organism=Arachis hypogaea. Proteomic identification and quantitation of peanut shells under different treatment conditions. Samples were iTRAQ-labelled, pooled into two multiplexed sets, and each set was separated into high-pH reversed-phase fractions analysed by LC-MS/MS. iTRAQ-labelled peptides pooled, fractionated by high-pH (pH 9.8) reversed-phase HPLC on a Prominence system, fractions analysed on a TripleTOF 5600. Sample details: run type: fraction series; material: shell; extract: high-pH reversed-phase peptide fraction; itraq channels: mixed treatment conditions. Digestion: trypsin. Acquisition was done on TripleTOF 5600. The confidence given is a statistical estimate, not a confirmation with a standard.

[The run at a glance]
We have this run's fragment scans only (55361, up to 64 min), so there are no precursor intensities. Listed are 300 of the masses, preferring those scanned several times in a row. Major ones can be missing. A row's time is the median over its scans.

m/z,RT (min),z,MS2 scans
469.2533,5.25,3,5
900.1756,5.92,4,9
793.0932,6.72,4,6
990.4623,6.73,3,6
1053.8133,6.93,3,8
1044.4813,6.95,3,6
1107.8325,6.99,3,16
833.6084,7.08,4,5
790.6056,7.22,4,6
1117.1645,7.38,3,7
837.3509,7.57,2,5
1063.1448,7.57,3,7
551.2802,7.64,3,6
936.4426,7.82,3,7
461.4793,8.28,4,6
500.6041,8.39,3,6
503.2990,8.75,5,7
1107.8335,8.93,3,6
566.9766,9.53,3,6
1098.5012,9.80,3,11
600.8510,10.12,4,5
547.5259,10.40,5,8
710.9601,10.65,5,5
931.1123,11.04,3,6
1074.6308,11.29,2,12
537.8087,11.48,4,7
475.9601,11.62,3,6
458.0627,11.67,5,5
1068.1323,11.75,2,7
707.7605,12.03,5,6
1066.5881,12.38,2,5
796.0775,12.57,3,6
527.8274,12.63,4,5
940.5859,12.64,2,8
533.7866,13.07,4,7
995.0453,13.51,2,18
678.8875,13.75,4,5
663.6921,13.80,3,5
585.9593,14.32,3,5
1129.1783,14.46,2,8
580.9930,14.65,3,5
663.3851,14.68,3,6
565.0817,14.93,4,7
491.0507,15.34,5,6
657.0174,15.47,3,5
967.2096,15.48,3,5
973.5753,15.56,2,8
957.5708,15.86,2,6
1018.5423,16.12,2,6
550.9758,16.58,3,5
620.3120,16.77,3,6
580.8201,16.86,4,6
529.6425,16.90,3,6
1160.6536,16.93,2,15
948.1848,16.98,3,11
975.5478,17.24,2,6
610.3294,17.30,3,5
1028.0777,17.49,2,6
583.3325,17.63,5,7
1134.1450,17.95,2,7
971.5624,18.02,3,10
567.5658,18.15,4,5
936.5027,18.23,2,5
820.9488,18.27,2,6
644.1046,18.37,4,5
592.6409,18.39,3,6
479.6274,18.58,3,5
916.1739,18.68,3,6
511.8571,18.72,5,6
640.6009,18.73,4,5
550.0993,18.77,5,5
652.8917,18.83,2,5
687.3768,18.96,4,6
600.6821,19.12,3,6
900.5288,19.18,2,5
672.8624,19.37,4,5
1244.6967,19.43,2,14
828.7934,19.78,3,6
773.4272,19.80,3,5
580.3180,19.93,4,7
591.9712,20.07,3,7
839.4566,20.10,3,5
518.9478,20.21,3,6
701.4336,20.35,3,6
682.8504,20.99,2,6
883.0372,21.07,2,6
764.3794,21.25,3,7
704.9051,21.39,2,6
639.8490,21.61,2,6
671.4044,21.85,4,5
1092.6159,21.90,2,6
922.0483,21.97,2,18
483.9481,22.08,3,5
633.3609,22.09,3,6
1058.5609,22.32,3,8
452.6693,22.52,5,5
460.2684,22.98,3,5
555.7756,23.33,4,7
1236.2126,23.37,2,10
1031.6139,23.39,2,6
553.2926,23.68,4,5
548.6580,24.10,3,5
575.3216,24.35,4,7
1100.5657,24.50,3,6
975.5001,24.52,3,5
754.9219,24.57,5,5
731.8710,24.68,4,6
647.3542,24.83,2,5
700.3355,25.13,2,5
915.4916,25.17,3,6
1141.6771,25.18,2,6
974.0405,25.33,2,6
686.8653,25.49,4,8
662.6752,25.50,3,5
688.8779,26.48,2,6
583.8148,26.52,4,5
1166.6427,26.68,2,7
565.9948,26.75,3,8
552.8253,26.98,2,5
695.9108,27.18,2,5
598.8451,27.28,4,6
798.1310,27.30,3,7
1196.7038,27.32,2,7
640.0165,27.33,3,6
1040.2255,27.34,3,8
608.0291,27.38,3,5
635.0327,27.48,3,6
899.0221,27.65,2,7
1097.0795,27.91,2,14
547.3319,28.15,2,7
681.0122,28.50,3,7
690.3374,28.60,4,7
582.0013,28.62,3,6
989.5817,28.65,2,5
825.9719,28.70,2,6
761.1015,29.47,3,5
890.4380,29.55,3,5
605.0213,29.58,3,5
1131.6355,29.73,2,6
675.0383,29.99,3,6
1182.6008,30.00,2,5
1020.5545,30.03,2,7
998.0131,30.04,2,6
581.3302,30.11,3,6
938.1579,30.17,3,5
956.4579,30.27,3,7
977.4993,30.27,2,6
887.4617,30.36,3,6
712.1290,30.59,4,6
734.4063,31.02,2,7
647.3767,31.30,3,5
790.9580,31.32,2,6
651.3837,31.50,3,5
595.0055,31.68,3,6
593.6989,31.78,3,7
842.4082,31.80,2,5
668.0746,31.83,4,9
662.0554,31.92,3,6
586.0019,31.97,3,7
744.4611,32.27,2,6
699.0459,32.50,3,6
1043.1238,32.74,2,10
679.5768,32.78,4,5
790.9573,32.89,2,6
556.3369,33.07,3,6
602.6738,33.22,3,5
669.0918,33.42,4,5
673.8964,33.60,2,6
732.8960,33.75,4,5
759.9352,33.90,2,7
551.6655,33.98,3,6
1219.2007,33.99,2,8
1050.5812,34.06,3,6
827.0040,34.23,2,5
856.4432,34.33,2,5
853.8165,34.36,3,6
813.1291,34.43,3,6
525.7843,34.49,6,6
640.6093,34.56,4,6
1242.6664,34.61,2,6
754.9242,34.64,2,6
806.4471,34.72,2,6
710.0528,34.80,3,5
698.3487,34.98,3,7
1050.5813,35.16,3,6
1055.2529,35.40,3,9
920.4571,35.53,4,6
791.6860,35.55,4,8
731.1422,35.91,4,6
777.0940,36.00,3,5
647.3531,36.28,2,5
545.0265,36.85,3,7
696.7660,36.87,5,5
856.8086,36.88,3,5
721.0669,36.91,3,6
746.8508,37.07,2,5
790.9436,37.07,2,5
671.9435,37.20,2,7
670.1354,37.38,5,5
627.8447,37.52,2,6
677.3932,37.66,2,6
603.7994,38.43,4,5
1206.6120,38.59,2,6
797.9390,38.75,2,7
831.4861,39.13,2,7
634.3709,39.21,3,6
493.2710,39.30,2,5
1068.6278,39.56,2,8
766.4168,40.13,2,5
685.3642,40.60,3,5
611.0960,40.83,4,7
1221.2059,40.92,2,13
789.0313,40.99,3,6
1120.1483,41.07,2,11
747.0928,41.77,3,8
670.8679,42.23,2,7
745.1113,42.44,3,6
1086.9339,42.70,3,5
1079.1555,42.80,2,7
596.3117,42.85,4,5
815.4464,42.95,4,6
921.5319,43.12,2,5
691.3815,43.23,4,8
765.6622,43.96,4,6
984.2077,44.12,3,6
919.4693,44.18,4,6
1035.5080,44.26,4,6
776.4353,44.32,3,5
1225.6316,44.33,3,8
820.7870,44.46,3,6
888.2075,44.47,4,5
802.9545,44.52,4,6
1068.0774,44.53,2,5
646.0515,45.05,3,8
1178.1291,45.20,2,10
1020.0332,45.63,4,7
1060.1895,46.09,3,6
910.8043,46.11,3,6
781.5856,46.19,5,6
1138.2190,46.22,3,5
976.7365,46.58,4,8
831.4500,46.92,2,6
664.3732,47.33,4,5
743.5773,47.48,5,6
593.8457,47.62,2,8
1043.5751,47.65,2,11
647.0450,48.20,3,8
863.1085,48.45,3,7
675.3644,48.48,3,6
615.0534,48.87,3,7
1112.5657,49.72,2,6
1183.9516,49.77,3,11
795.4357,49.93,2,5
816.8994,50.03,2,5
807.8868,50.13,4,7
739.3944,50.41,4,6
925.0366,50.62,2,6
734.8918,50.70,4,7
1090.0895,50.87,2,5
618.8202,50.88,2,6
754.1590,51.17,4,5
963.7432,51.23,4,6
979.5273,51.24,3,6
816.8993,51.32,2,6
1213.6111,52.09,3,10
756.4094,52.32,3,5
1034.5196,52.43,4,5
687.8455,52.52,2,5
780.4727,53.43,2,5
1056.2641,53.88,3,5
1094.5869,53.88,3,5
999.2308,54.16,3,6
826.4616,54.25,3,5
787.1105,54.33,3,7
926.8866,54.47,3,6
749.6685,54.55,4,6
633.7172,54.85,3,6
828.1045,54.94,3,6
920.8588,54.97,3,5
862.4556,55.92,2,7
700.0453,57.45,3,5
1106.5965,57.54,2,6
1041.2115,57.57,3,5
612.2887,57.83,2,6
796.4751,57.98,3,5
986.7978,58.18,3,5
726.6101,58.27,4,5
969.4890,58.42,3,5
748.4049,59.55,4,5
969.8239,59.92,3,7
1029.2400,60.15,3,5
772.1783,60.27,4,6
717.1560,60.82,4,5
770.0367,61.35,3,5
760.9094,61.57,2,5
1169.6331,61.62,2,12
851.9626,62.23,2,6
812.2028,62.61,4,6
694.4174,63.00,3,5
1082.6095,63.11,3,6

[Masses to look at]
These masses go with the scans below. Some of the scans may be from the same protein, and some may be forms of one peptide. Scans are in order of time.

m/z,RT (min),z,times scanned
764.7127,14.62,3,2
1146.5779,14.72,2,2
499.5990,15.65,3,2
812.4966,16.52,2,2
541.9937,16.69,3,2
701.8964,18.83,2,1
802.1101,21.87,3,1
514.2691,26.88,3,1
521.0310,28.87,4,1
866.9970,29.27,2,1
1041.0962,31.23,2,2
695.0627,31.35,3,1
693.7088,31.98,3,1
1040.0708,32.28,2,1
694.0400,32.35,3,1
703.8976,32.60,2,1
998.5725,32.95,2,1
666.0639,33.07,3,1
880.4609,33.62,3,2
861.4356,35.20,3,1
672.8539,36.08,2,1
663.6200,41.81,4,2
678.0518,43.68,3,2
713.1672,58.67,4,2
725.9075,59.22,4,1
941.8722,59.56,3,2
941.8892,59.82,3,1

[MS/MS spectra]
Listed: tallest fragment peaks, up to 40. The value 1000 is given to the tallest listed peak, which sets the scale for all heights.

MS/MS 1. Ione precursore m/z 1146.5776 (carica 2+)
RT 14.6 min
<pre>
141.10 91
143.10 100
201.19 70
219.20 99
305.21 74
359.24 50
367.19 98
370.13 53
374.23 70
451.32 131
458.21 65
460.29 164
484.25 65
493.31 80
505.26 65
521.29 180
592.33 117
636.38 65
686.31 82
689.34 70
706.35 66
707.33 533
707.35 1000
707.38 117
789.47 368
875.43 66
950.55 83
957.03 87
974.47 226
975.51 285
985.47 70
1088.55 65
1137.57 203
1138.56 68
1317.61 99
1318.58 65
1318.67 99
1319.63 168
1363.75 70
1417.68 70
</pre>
Ion assignments:
mz,ion
305.21,whole tag
359.24,y3
460.29,y4
521.29,b2
592.33,b3
689.34,b4-H2O
707.35,b4
875.43,b6
975.51,y9
1088.55,b8
1137.57,precursor-H2O^2
1317.61,b10
1417.68,y13
Putative IDs:
1) (itraq8)-SEADPAVNNDADLSETAIR	0.90

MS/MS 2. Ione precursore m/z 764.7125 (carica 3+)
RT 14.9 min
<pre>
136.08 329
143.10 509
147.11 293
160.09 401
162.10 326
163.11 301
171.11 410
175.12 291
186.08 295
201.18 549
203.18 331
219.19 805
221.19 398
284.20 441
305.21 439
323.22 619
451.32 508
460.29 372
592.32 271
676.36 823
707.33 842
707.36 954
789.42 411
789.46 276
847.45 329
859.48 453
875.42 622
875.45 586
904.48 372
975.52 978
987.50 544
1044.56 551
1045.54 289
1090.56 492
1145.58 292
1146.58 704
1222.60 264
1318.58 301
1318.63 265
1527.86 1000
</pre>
Same neutral mass as scan 1, in a different charge state and at about the same time. Recurring here: that scan's b4, y4 and y9.
Ion assignments:
mz,ion
175.12,y1
460.29,y4
592.32,b3
676.36,y6
707.36,b4
789.46,y7
847.45,a6
875.45,b6
904.48,y8
975.52,y9
1090.56,y10
1318.63,y12
Putative IDs:
1) (itraq8)-SEADPAVNNDADLSETAIR	0.99

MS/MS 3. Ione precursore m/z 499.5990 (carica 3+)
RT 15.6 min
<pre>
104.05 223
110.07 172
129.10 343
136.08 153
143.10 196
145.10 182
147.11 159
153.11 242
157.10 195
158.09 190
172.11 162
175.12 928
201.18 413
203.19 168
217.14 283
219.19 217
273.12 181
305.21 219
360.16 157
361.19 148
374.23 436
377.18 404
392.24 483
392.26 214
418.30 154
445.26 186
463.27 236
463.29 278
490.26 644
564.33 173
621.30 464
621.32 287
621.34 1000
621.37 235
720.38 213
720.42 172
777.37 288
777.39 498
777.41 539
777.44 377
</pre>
Ion assignments:
mz,ion
104.05,Imm-M
129.10,int. GV-CO
157.10,int. GV
158.09,y1-NH3
175.12,y1
273.12,y2-NH3
360.16,y3-NH3
377.18,y3
392.24,b1
463.29,b2
490.26,y4
564.33,b3
621.30,y5
621.34,b4
720.38,y6
720.42,b5
777.39,y7
777.44,b6
Putative IDs:
1) (itraq8)-SATGVGVMLSDR	0.99

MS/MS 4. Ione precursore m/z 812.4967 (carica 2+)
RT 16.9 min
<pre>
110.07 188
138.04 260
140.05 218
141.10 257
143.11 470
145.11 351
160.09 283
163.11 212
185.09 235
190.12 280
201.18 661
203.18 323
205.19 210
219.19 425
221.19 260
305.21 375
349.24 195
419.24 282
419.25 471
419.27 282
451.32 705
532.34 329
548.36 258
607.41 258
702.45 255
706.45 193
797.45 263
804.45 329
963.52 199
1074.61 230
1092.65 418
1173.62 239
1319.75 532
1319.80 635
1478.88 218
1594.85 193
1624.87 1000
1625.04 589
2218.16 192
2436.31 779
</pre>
Ion assignments:
mz,ion
419.25,b1
451.32,y1
532.34,b2
607.41,y3
702.45,b4
1074.61,b8
1092.65,y8
Putative IDs:
1) (itraq8)-NIGLESVGVK(itraq8)	0.99

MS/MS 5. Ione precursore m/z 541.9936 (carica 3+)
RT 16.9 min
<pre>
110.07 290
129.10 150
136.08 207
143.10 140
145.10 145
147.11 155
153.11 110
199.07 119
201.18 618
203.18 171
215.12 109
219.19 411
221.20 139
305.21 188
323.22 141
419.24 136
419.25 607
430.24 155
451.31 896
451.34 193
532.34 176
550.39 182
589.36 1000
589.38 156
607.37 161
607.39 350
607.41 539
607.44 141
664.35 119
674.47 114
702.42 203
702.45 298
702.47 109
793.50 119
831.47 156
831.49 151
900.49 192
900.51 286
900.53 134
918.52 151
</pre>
The same neutral mass as scan 4, at another charge and at about the same time. Recurring here: scan 4's b1, b2, b4, y1 and y3.
Ion assignments:
mz,ion
419.25,b1
451.31,y1
532.34,b2
550.39,y2
589.36,b3
607.41,y3
702.45,b4
793.50,y5
831.49,b5
900.51,b6-H2O
918.52,b6
Putative IDs:
1) (itraq8)-NIGLESVGVK(itraq8)	0.99

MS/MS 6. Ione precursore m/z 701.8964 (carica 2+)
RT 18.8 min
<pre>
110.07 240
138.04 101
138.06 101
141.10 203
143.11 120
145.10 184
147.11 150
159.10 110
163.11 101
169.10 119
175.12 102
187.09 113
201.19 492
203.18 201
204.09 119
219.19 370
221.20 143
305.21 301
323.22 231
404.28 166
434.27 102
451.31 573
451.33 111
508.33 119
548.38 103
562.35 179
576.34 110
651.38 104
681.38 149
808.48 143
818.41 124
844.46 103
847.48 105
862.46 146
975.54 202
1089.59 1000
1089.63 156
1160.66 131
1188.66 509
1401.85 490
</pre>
Ion assignments: none made
Putative IDs: unknown

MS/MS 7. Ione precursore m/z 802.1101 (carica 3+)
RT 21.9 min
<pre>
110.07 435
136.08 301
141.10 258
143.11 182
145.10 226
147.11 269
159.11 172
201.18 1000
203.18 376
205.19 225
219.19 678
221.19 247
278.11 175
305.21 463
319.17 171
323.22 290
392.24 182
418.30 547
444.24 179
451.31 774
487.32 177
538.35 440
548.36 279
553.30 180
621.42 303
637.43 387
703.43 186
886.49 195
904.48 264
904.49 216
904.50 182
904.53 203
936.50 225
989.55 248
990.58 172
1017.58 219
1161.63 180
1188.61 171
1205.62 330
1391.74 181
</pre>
Ion assignments:
mz,ion
136.08,Imm-Y
305.21,whole tag
418.30,b1
451.31,y1
487.32,b2-H2O
538.35,y2
637.43,y3
703.43,b4
886.49,b6-H2O
904.50,b6
1017.58,b7
1391.74,b11
Putative IDs:
1) (itraq8)-ISPTNSLASSEYNVVSK(itraq8)	0.99

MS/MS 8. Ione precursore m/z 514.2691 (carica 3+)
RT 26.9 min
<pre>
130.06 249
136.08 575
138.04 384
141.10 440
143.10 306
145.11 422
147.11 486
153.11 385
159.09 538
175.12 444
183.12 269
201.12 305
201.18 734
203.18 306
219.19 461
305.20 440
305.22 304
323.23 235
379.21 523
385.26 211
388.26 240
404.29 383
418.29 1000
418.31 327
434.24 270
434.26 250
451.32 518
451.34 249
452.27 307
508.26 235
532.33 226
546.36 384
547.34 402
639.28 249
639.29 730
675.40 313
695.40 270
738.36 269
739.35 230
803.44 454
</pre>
Ion assignments:
mz,ion
175.12,y1
379.21,y3
508.26,y4
546.36,b2
639.29,y5
675.40,b3
738.36,y6
Putative IDs:
1) (itraq8)-LQEQVMEGFR	0.99

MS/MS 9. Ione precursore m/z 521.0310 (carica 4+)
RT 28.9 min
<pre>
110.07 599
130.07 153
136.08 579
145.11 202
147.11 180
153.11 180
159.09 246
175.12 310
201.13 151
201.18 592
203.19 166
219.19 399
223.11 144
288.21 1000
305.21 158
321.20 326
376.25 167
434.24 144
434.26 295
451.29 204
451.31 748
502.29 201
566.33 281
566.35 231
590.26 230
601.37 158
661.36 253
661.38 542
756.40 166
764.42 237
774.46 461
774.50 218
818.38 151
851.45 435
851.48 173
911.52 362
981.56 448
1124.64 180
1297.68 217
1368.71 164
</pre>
Ion assignments:
mz,ion
110.07,Imm-H
159.09,Imm-W
434.26,b1
451.31,y1
566.35,y2
661.38,b3
774.46,b4
911.52,b5
1297.68,b8
1368.71,b9
Putative IDs:
1) (itraq8)-ELNIHAWEAFDK(itraq8)	0.99

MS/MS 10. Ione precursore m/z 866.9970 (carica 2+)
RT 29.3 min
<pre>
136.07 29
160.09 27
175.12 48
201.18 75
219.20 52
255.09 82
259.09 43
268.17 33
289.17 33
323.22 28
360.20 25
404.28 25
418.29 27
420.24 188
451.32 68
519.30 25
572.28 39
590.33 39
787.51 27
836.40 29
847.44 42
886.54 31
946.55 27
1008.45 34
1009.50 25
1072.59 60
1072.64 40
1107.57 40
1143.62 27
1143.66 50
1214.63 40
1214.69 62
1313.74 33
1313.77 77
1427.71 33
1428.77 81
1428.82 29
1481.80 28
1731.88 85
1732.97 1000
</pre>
Ion assignments:
mz,ion
175.12,y1
420.24,b1
847.44,b6
886.54,y8
1072.59,y10
1143.66,y11
1214.69,y12
1313.74,y13
Putative IDs:
1) (itraq8)-DVAAGEVPVAFVVR	0.90

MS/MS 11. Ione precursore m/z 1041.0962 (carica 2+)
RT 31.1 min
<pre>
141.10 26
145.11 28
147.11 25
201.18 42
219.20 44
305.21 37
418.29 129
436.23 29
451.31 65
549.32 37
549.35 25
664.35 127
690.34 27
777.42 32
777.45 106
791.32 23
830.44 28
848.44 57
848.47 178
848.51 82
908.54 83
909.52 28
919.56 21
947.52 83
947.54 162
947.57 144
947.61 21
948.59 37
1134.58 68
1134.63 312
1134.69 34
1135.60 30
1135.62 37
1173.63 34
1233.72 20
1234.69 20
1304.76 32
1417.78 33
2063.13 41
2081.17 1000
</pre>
Ion assignments:
mz,ion
305.21,whole tag
418.29,b1
549.35,b2
664.35,b3
777.45,b4
848.47,b5
908.54,y6
919.56,a6
947.54,b6
1134.63,y8
1173.63,b8
1233.72,y9
1304.76,y10
2081.17,precursor
Putative IDs:
1) (itraq8)-LMDLAVPEPSATTK(itraq8)	0.99

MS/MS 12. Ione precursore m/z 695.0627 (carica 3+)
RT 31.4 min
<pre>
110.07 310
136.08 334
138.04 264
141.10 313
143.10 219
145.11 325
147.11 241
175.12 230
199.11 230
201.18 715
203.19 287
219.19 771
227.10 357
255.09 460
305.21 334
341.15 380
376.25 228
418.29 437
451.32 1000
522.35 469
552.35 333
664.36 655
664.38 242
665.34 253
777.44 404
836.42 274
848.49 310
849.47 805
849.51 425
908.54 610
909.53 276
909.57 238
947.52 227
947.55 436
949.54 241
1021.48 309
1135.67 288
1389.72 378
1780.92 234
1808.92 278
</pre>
Ion assignments:
mz,ion
305.21,whole tag
418.29,b1
451.32,y1
552.35,y2
664.36,b3
777.44,b4
848.49,b5
908.54,y6
947.55,b6
Putative IDs:
1) (itraq8)-LMDLAVPEPSATTK(itraq8) picked at isotope +2	0.99

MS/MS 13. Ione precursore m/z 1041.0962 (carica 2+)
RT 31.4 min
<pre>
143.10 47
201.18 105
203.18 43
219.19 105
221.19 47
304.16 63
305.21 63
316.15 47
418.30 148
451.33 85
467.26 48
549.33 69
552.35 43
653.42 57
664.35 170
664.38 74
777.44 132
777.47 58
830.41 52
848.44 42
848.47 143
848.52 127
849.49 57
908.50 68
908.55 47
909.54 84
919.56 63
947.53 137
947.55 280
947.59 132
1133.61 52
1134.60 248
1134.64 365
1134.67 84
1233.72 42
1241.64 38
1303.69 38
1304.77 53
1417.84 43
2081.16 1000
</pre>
Same precursor as scan 11 and at about the same time. Shared peaks include scan 11's b1, b2, b4, b5, b6, y6, y8 and y9.
Ion assignments:
mz,ion
418.30,b1
451.33,y1
549.33,b2
653.42,y3
777.44,b4
848.47,b5
908.55,y6
919.56,a6
947.55,b6
1134.64,y8
1233.72,y9
1417.84,y11
Putative IDs:
1) (itraq8)-LMDLAVPEPSATTK(itraq8)	0.99

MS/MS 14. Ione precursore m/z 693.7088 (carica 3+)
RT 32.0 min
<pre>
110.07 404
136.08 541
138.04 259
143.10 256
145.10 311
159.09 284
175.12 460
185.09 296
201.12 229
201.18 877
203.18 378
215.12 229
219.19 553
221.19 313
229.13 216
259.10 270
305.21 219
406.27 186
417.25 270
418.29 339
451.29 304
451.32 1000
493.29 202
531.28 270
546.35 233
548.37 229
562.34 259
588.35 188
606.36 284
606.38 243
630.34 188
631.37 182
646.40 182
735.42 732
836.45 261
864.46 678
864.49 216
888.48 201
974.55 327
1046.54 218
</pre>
Ion assignments:
mz,ion
175.12,y1
406.27,b1
417.25,y3
493.29,b2
531.28,y4
606.38,b3
735.42,b4
864.46,b5
Putative IDs:
1) (itraq8)-TSLEELQSGSLVNLER	0.99

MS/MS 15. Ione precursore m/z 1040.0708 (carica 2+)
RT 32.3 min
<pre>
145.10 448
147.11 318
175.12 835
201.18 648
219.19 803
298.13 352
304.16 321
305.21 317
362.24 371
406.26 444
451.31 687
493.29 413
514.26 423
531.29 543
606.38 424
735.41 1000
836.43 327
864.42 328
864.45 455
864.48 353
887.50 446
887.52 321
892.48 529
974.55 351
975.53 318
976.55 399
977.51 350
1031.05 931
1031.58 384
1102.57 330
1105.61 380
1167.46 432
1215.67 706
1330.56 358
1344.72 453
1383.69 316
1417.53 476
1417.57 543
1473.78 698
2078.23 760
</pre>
Same neutral mass as scan 14, at another charge and at about the same time. Recurring here: scan 14's b1, b2, b3, b4, b5, y1 and y4.
Ion assignments:
mz,ion
175.12,y1
304.16,y2
305.21,whole tag
406.26,b1
493.29,b2
514.26,y4-NH3
531.29,y4
606.38,b3
735.41,b4
864.45,b5
887.50,y8
1031.05,precursor-H2O^2
1102.57,y10
1105.61,b7
1215.67,y11
1344.72,y12
1473.78,y13
Putative IDs:
1) (itraq8)-TSLEELQSGSLVNLER	0.99

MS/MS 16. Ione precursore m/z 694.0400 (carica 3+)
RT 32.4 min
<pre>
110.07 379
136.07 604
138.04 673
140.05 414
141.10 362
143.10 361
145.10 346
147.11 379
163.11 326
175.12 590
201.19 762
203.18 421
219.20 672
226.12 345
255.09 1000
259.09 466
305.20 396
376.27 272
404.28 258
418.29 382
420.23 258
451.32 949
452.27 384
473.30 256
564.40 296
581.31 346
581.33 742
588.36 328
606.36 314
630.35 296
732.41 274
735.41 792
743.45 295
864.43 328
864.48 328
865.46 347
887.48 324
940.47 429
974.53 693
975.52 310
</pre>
Ion assignments:
mz,ion
175.12,y1
588.36,b3-H2O
630.35,y5
735.41,b4
743.45,y6
887.48,y8
974.53,y9
Putative IDs:
1) (itraq8)-TSLEELQSGSLVNLER picked at isotope +1	0.60
2) (itraq8)-TSLEELQ(deam)SGSLVNLER	0.15
3) something unlisted	0.25
The extra dalton could be deamidation or an isotope peak.

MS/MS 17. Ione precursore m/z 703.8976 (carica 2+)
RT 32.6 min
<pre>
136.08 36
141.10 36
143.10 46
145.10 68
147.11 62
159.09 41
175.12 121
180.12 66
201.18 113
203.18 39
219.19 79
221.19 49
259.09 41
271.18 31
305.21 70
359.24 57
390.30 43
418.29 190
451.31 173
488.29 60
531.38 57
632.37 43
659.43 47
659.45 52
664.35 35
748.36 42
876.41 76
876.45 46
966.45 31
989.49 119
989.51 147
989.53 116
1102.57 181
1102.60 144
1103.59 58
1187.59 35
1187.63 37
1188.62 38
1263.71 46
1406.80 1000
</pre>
Ion assignments:
mz,ion
175.12,y1
271.18,y2-NH3
305.21,whole tag
359.24,y3
390.30,a1
418.29,b1
488.29,y4
531.38,b2
659.45,b3
748.36,y6
876.41,y7
989.51,y8
1102.57,b7-NH3
1406.80,precursor
Putative IDs:
1) (itraq8)-ILQMEEAIR	0.99

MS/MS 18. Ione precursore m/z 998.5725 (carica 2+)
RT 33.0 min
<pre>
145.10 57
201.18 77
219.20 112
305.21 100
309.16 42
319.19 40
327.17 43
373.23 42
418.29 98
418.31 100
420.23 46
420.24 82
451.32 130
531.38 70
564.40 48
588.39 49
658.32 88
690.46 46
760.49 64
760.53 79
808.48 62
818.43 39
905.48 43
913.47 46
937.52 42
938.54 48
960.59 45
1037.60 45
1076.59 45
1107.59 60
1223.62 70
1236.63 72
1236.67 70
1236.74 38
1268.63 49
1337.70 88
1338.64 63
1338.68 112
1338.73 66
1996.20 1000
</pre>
Ion assignments:
mz,ion
305.21,whole tag
418.29,b1
451.32,y1
531.38,b2
564.40,y2
588.39,b3
760.53,y4
808.48,b5
937.52,b6
960.59,y6
1236.67,b9
Putative IDs:
1) (itraq8)-LLGYGEVAEPVIK(itraq8)	0.90

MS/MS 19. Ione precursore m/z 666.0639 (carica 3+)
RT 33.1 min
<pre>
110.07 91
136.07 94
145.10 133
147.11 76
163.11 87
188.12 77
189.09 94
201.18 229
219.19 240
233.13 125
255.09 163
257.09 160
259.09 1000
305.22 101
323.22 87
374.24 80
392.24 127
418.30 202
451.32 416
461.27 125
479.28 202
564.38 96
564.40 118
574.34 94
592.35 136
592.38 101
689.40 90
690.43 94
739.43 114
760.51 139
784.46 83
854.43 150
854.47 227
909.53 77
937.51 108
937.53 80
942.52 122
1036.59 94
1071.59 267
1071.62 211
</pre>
Same neutral mass as scan 18, in a different charge state and at about the same time. The peaks in common include scan 18's b1, b6, y1 and y2.
Ion assignments:
mz,ion
136.07,Imm-Y
418.30,b1
451.32,y1
564.40,y2
937.53,b6
1036.59,b7
Putative IDs:
1) (itraq8)-LLGYGEVAEPVIK(itraq8)	0.99

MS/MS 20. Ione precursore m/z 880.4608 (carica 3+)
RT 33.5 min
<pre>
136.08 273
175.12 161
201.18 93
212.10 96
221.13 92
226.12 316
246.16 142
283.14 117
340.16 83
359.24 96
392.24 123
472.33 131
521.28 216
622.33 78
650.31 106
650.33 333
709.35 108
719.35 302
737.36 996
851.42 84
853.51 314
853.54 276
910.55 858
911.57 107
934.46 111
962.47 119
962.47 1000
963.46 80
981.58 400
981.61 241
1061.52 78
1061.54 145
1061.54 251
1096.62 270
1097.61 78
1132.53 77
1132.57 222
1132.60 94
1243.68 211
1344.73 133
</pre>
Ion assignments:
mz,ion
136.08,Imm-Y
175.12,y1
212.10,int. PN
226.12,int. PQ
246.16,y2
283.14,int. PNA
359.24,y3
392.24,b1
472.33,y4
521.28,b2
622.33,y12^2
650.33,b3
719.35,b4-H2O
737.36,b4
853.51,y8
910.55,y9
962.47,b6
981.58,y10
1061.54,b7
1096.62,y11
1132.57,b8
1243.68,y12
1344.73,y13
Putative IDs:
1) (itraq8)-SEESPQVAYTFDAGPNAVLIAR	0.99

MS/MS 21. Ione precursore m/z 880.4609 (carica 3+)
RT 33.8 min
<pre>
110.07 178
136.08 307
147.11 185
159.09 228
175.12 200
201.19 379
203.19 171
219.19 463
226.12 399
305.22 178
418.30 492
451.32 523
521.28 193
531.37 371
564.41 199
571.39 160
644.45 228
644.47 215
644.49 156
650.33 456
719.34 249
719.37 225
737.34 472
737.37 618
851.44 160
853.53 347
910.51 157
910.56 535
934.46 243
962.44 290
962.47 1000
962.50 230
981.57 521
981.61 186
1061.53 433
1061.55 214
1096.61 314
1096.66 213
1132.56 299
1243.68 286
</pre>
The same precursor as scan 20 and at about the same time. Shared peaks include that scan's b7, b8, y1, y8, y9, y10, y11 and y12.
Ion assignments:
mz,ion
136.08,Imm-Y
175.12,y1
226.12,int. PQ
305.22,whole tag
571.39,y5
650.33,b3
719.34,b4-H2O
737.37,b4
853.53,y8
910.56,y9
962.47,b6
981.57,y10
1061.55,b7
1096.61,y11
1132.56,b8
1243.68,y12
Putative IDs:
1) (itraq8)-SEESPQVAYTFDAGPNAVLIAR	0.99

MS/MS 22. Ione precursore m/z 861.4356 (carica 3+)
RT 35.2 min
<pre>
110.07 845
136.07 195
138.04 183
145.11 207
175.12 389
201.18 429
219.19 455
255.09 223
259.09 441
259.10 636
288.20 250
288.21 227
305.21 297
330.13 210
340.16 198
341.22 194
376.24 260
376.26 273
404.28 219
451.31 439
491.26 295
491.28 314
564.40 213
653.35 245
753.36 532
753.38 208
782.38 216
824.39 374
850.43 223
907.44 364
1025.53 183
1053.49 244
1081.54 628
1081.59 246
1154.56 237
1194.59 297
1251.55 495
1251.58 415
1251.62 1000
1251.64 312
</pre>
Ion assignments:
mz,ion
110.07,Imm-H
175.12,y1
305.21,whole tag
330.13,int. AEE
376.26,b1
491.28,b2
653.35,y5
753.38,b4
782.38,y6
824.39,b5
907.44,b6-H2O
1053.49,y9
1081.54,b8
1154.56,y10
1251.62,y11
Putative IDs:
1) (itraq8)-ADFDATVGIHPTAAEEFVTMR	0.99

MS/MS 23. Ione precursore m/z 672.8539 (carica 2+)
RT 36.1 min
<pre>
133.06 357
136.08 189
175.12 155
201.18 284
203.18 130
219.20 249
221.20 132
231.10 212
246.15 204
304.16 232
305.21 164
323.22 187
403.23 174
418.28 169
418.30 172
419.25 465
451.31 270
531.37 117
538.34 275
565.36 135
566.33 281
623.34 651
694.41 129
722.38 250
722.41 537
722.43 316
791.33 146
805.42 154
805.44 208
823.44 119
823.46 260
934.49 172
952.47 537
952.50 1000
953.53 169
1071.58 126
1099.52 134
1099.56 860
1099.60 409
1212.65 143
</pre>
Ion assignments:
mz,ion
133.06,y1
246.15,y2
304.16,int. FGV
419.25,b1
538.34,a2
566.33,b2
623.34,b3
722.38,y6
722.41,b4
805.44,b5-H2O
823.46,b5
934.49,b6-H2O
952.50,b6
1071.58,a7
1099.56,b7
1212.65,b8
Putative IDs:
1) (itraq8)-NFGVTEFIN	0.99

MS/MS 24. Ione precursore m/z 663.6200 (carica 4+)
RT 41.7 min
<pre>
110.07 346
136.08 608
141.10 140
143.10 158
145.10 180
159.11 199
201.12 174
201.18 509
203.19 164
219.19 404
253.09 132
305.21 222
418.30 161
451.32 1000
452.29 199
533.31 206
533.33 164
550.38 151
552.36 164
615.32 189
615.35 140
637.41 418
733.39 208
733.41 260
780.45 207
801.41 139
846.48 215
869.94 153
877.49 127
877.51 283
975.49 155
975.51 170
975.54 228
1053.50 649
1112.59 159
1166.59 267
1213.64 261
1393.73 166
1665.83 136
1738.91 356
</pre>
Ion assignments:
mz,ion
110.07,Imm-H
136.08,Imm-Y
201.12,int. TV
305.21,whole tag
418.30,b1
451.32,y1
533.33,b2
550.38,y2
637.41,y3
733.41,b4
846.48,b5
975.54,b6
1112.59,b7
1213.64,b8
1393.73,b10-H2O
1738.91,b13
Putative IDs:
1) (itraq8)-IDEAIEHTPTVIDLYSVK(itraq8)	0.99

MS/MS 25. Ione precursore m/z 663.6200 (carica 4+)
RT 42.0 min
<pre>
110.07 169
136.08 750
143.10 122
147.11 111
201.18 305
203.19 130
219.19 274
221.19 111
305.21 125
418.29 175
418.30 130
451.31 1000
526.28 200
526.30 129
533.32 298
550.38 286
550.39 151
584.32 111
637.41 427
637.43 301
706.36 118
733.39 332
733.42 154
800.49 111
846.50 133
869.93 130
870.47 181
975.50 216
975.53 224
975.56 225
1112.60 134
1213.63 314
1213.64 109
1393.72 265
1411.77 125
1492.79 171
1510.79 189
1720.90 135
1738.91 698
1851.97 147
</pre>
Same precursor as scan 24 and at about the same time. The peaks in common include scan 24's b4, b5, b6, b7, b8, b13, y1 and y3.
Ion assignments:
mz,ion
110.07,Imm-H
136.08,Imm-Y
305.21,whole tag
418.30,b1
451.31,y1
533.32,b2
550.39,y2
637.43,y3
706.36,b10^2
733.39,b4
800.49,y4
846.50,b5
975.53,b6
1112.60,b7
1213.64,b8
1393.72,b10-H2O
1492.79,b11-H2O
1510.79,b11
1720.90,b13-H2O
1738.91,b13
1851.97,b14
Putative IDs:
1) (itraq8)-IDEAIEHTPTVIDLYSVK(itraq8)	0.99

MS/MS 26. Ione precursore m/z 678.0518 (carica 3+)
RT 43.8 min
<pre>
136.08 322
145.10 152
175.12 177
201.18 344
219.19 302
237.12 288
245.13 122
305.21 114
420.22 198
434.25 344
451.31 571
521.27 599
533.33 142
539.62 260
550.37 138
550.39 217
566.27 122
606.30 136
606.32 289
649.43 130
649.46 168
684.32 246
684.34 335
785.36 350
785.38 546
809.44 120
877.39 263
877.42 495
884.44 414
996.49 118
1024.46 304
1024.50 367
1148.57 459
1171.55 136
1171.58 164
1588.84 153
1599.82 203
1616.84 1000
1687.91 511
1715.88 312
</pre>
Ion assignments:
mz,ion
305.21,whole tag
434.25,b1
451.31,y1
533.33,b2
550.39,y2
649.46,y3
877.42,b5
1024.50,b6
1171.55,b7
Putative IDs:
1) (itraq8)-EVDNDFFLVVVK(itraq8)	0.99
Probably mixed in: (itraq8)-WDRRDDQILNVLVTYTASSR/4 at m/z 678.86, with y1 175.12, y4 420.22, y5 521.27, b2 606.32, y7 785.38, b10 1616.84

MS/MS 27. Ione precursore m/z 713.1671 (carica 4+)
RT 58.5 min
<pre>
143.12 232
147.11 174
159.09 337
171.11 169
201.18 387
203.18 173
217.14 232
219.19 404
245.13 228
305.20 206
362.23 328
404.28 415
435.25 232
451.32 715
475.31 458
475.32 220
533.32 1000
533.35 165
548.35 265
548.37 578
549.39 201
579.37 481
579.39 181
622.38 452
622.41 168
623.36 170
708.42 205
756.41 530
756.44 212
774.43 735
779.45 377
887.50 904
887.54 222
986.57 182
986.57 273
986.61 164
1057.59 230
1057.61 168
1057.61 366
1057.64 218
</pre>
Ion assignments:
mz,ion
143.12,int. VA-CO
171.11,int. VA
404.28,b1
451.32,y1
533.32,b2
579.37,y3
708.42,y4
756.41,b5-H2O
774.43,b5
779.45,y5
887.50,b6
986.57,b7
1057.61,b8
Putative IDs:
1) (itraq8)-VEPGSIVAVFGLGTVGLAVAEGAK(itraq8)	0.90

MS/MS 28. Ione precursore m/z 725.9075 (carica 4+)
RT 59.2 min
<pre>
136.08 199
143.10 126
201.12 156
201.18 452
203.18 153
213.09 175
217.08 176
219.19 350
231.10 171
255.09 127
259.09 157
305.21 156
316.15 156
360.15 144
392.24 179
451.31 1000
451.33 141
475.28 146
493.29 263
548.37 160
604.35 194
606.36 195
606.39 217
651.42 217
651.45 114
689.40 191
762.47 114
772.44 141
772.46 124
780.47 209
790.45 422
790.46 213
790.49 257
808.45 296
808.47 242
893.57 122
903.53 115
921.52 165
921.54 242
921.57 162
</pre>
Ion assignments:
mz,ion
316.15,int. DIS
392.24,b1
451.31,y1
475.28,b2-H2O
493.29,b2
606.39,b3
651.42,y3
762.47,y4-H2O
780.47,y4
790.46,b5-H2O
808.47,b5
893.57,y5
903.53,b6-H2O
921.54,b6
Putative IDs:
1) (itraq8)-STLTTLITEEADISEVIETVK(itraq8)	0.90

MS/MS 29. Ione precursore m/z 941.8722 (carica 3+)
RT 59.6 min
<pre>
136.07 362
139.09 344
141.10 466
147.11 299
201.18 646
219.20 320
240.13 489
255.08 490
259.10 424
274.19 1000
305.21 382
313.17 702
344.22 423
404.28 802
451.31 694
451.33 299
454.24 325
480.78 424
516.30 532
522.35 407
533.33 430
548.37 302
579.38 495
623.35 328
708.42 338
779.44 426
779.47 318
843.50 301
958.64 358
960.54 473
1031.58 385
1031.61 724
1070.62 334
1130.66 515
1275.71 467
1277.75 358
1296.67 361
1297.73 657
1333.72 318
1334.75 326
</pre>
Ion assignments:
mz,ion
305.21,whole tag
404.28,b1
451.31,y1
522.35,y2
533.33,b2
579.38,y3
708.42,y4
843.50,b6-H2O
1031.61,b8
1130.66,b9
1277.75,b10
1334.75,b11
Putative IDs:
1) (itraq8)-VEAGSIVAVFGLGTVGLAVAEGAK(itraq8)	0.90

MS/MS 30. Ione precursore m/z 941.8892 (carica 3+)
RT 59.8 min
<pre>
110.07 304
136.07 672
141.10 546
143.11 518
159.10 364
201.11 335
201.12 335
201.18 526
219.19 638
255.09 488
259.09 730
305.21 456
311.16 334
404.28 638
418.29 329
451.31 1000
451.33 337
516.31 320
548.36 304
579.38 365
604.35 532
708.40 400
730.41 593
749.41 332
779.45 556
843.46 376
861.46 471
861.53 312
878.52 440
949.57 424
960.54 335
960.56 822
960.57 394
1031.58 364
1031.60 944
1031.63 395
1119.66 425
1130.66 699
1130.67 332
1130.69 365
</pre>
The same precursor as scan 29 and at about the same time. Recurring here: scan 29's b1, b8, b9 and y3.
Ion assignments:
mz,ion
404.28,b1
579.38,y3
604.35,b3
730.41,b5-H2O
779.45,y5
878.52,y6
949.57,y7
960.57,b7
1031.60,b8
1119.66,y9
1130.67,b9
Putative IDs:
1) (itraq8)-VEAGSIVAVFGLGTVGLAVAEGAK(itraq8)	0.90

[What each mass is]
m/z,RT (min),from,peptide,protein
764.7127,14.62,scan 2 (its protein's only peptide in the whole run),(itraq8)-SEADPAVNNDADLSETAIR,SWIM-type domain-containing protein (A0A444XP13) (rests on one peptide)
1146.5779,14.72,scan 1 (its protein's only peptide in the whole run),(itraq8)-SEADPAVNNDADLSETAIR,SWIM-type domain-containing protein (A0A444XP13) (rests on one peptide)
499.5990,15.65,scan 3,(itraq8)-SATGVGVMLSDR,S-(hydroxymethyl)glutathione dehydrogenase (A0A444YMB1)
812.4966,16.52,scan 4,(itraq8)-NIGLESVGVK(itraq8),Glutathione reductase (A0A444YGG9)
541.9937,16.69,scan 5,(itraq8)-NIGLESVGVK(itraq8),Glutathione reductase (A0A444YGG9)
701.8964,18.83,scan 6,not assigned,-
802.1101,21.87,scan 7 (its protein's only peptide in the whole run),(itraq8)-ISPTNSLASSEYNVVSK(itraq8),GS catalytic domain-containing protein (A0A445E722) (rests on one peptide)
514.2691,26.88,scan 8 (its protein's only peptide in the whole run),(itraq8)-LQEQVMEGFR,a variant or close relative of Nucleoporin Nup133/Nup155-like N-terminal domain-containing protein (A0A445C2T7) (rests on one peptide)
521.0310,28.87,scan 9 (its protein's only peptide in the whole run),(itraq8)-ELNIHAWEAFDK(itraq8),Pre-mRNA-splicing factor SLU7 (A0A444YYN1) (rests on one peptide)
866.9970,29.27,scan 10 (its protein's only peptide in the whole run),(itraq8)-DVAAGEVPVAFVVR,4-coumarate--CoA ligase (A0A445D6W9) (rests on one peptide)
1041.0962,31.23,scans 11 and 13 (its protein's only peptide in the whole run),(itraq8)-LMDLAVPEPSATTK(itraq8),Alpha/beta hydrolase fold-3 domain-containing protein (A0A445CUY6) (rests on one peptide)
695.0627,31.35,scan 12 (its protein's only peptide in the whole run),(itraq8)-LMDLAVPEPSATTK(itraq8) picked at isotope +2,Alpha/beta hydrolase fold-3 domain-containing protein (A0A445CUY6) (rests on one peptide)
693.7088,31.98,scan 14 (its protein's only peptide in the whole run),(itraq8)-TSLEELQSGSLVNLER,a variant or close relative of Riboflavin synthase (A0A445A635) (rests on one peptide)
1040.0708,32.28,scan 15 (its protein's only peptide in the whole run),(itraq8)-TSLEELQSGSLVNLER,a variant or close relative of Riboflavin synthase (A0A445A635) (rests on one peptide)
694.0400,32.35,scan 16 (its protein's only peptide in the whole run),(itraq8)-TSLEELQSGSLVNLER picked at isotope +1 (uncertain),"a variant or close relative of Riboflavin synthase (A0A445A635), if the peptide is right (rests on one peptide)"
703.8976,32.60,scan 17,(itraq8)-ILQMEEAIR,diphosphomevalonate decarboxylase (A0A444XUN0)
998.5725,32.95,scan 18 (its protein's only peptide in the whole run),(itraq8)-LLGYGEVAEPVIK(itraq8),ARID domain-containing protein (A0A445BT56) (rests on one peptide)
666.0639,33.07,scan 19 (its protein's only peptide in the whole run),(itraq8)-LLGYGEVAEPVIK(itraq8),ARID domain-containing protein (A0A445BT56) (rests on one peptide)
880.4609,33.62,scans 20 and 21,(itraq8)-SEESPQVAYTFDAGPNAVLIAR,diphosphomevalonate decarboxylase (A0A444XUN0)
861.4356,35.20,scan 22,(itraq8)-ADFDATVGIHPTAAEEFVTMR,Glutathione reductase (A0A444YGG9)
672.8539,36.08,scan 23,(itraq8)-NFGVTEFIN,S-(hydroxymethyl)glutathione dehydrogenase (A0A444YMB1)
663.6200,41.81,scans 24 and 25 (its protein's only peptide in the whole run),(itraq8)-IDEAIEHTPTVIDLYSVK(itraq8),N-alpha-acetyltransferase (A0A445BQD0) (rests on one peptide)
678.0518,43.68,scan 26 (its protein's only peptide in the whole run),(itraq8)-EVDNDFFLVVVK(itraq8),MPN domain-containing protein (A0A444YHY9) (rests on one peptide)
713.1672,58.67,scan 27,(itraq8)-VEPGSIVAVFGLGTVGLAVAEGAK(itraq8),S-(hydroxymethyl)glutathione dehydrogenase (A0A444YMB1)
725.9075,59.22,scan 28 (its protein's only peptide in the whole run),(itraq8)-STLTTLITEEADISEVIETVK(itraq8),W2 domain-containing protein (A0A445BJG7) (rests on one peptide)
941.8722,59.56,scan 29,(itraq8)-VEAGSIVAVFGLGTVGLAVAEGAK(itraq8),a variant or close relative of S-(hydroxymethyl)glutathione dehydrogenase (A0A444YMB1)
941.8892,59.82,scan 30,(itraq8)-VEAGSIVAVFGLGTVGLAVAEGAK(itraq8),a variant or close relative of S-(hydroxymethyl)glutathione dehydrogenase (A0A444YMB1)

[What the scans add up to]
- Scans 3, 23, 27, 29 and 30: 4 peptides of S-(hydroxymethyl)glutathione dehydrogenase (Ahy_B06g081885, A0A444YMB1) or of its close relatives.
- Scans 4, 5 and 22: 2 peptides of Glutathione reductase (Ahy_B06g079905, A0A444YGG9). These scans cover residues 507-516 and 665-685 of its 711 residues.
- Scans 17, 20 and 21: 2 peptides of diphosphomevalonate decarboxylase (Ahy_B09g099766, A0A444XUN0). These scans cover residues 244-252 and 301-322 of its 781 residues.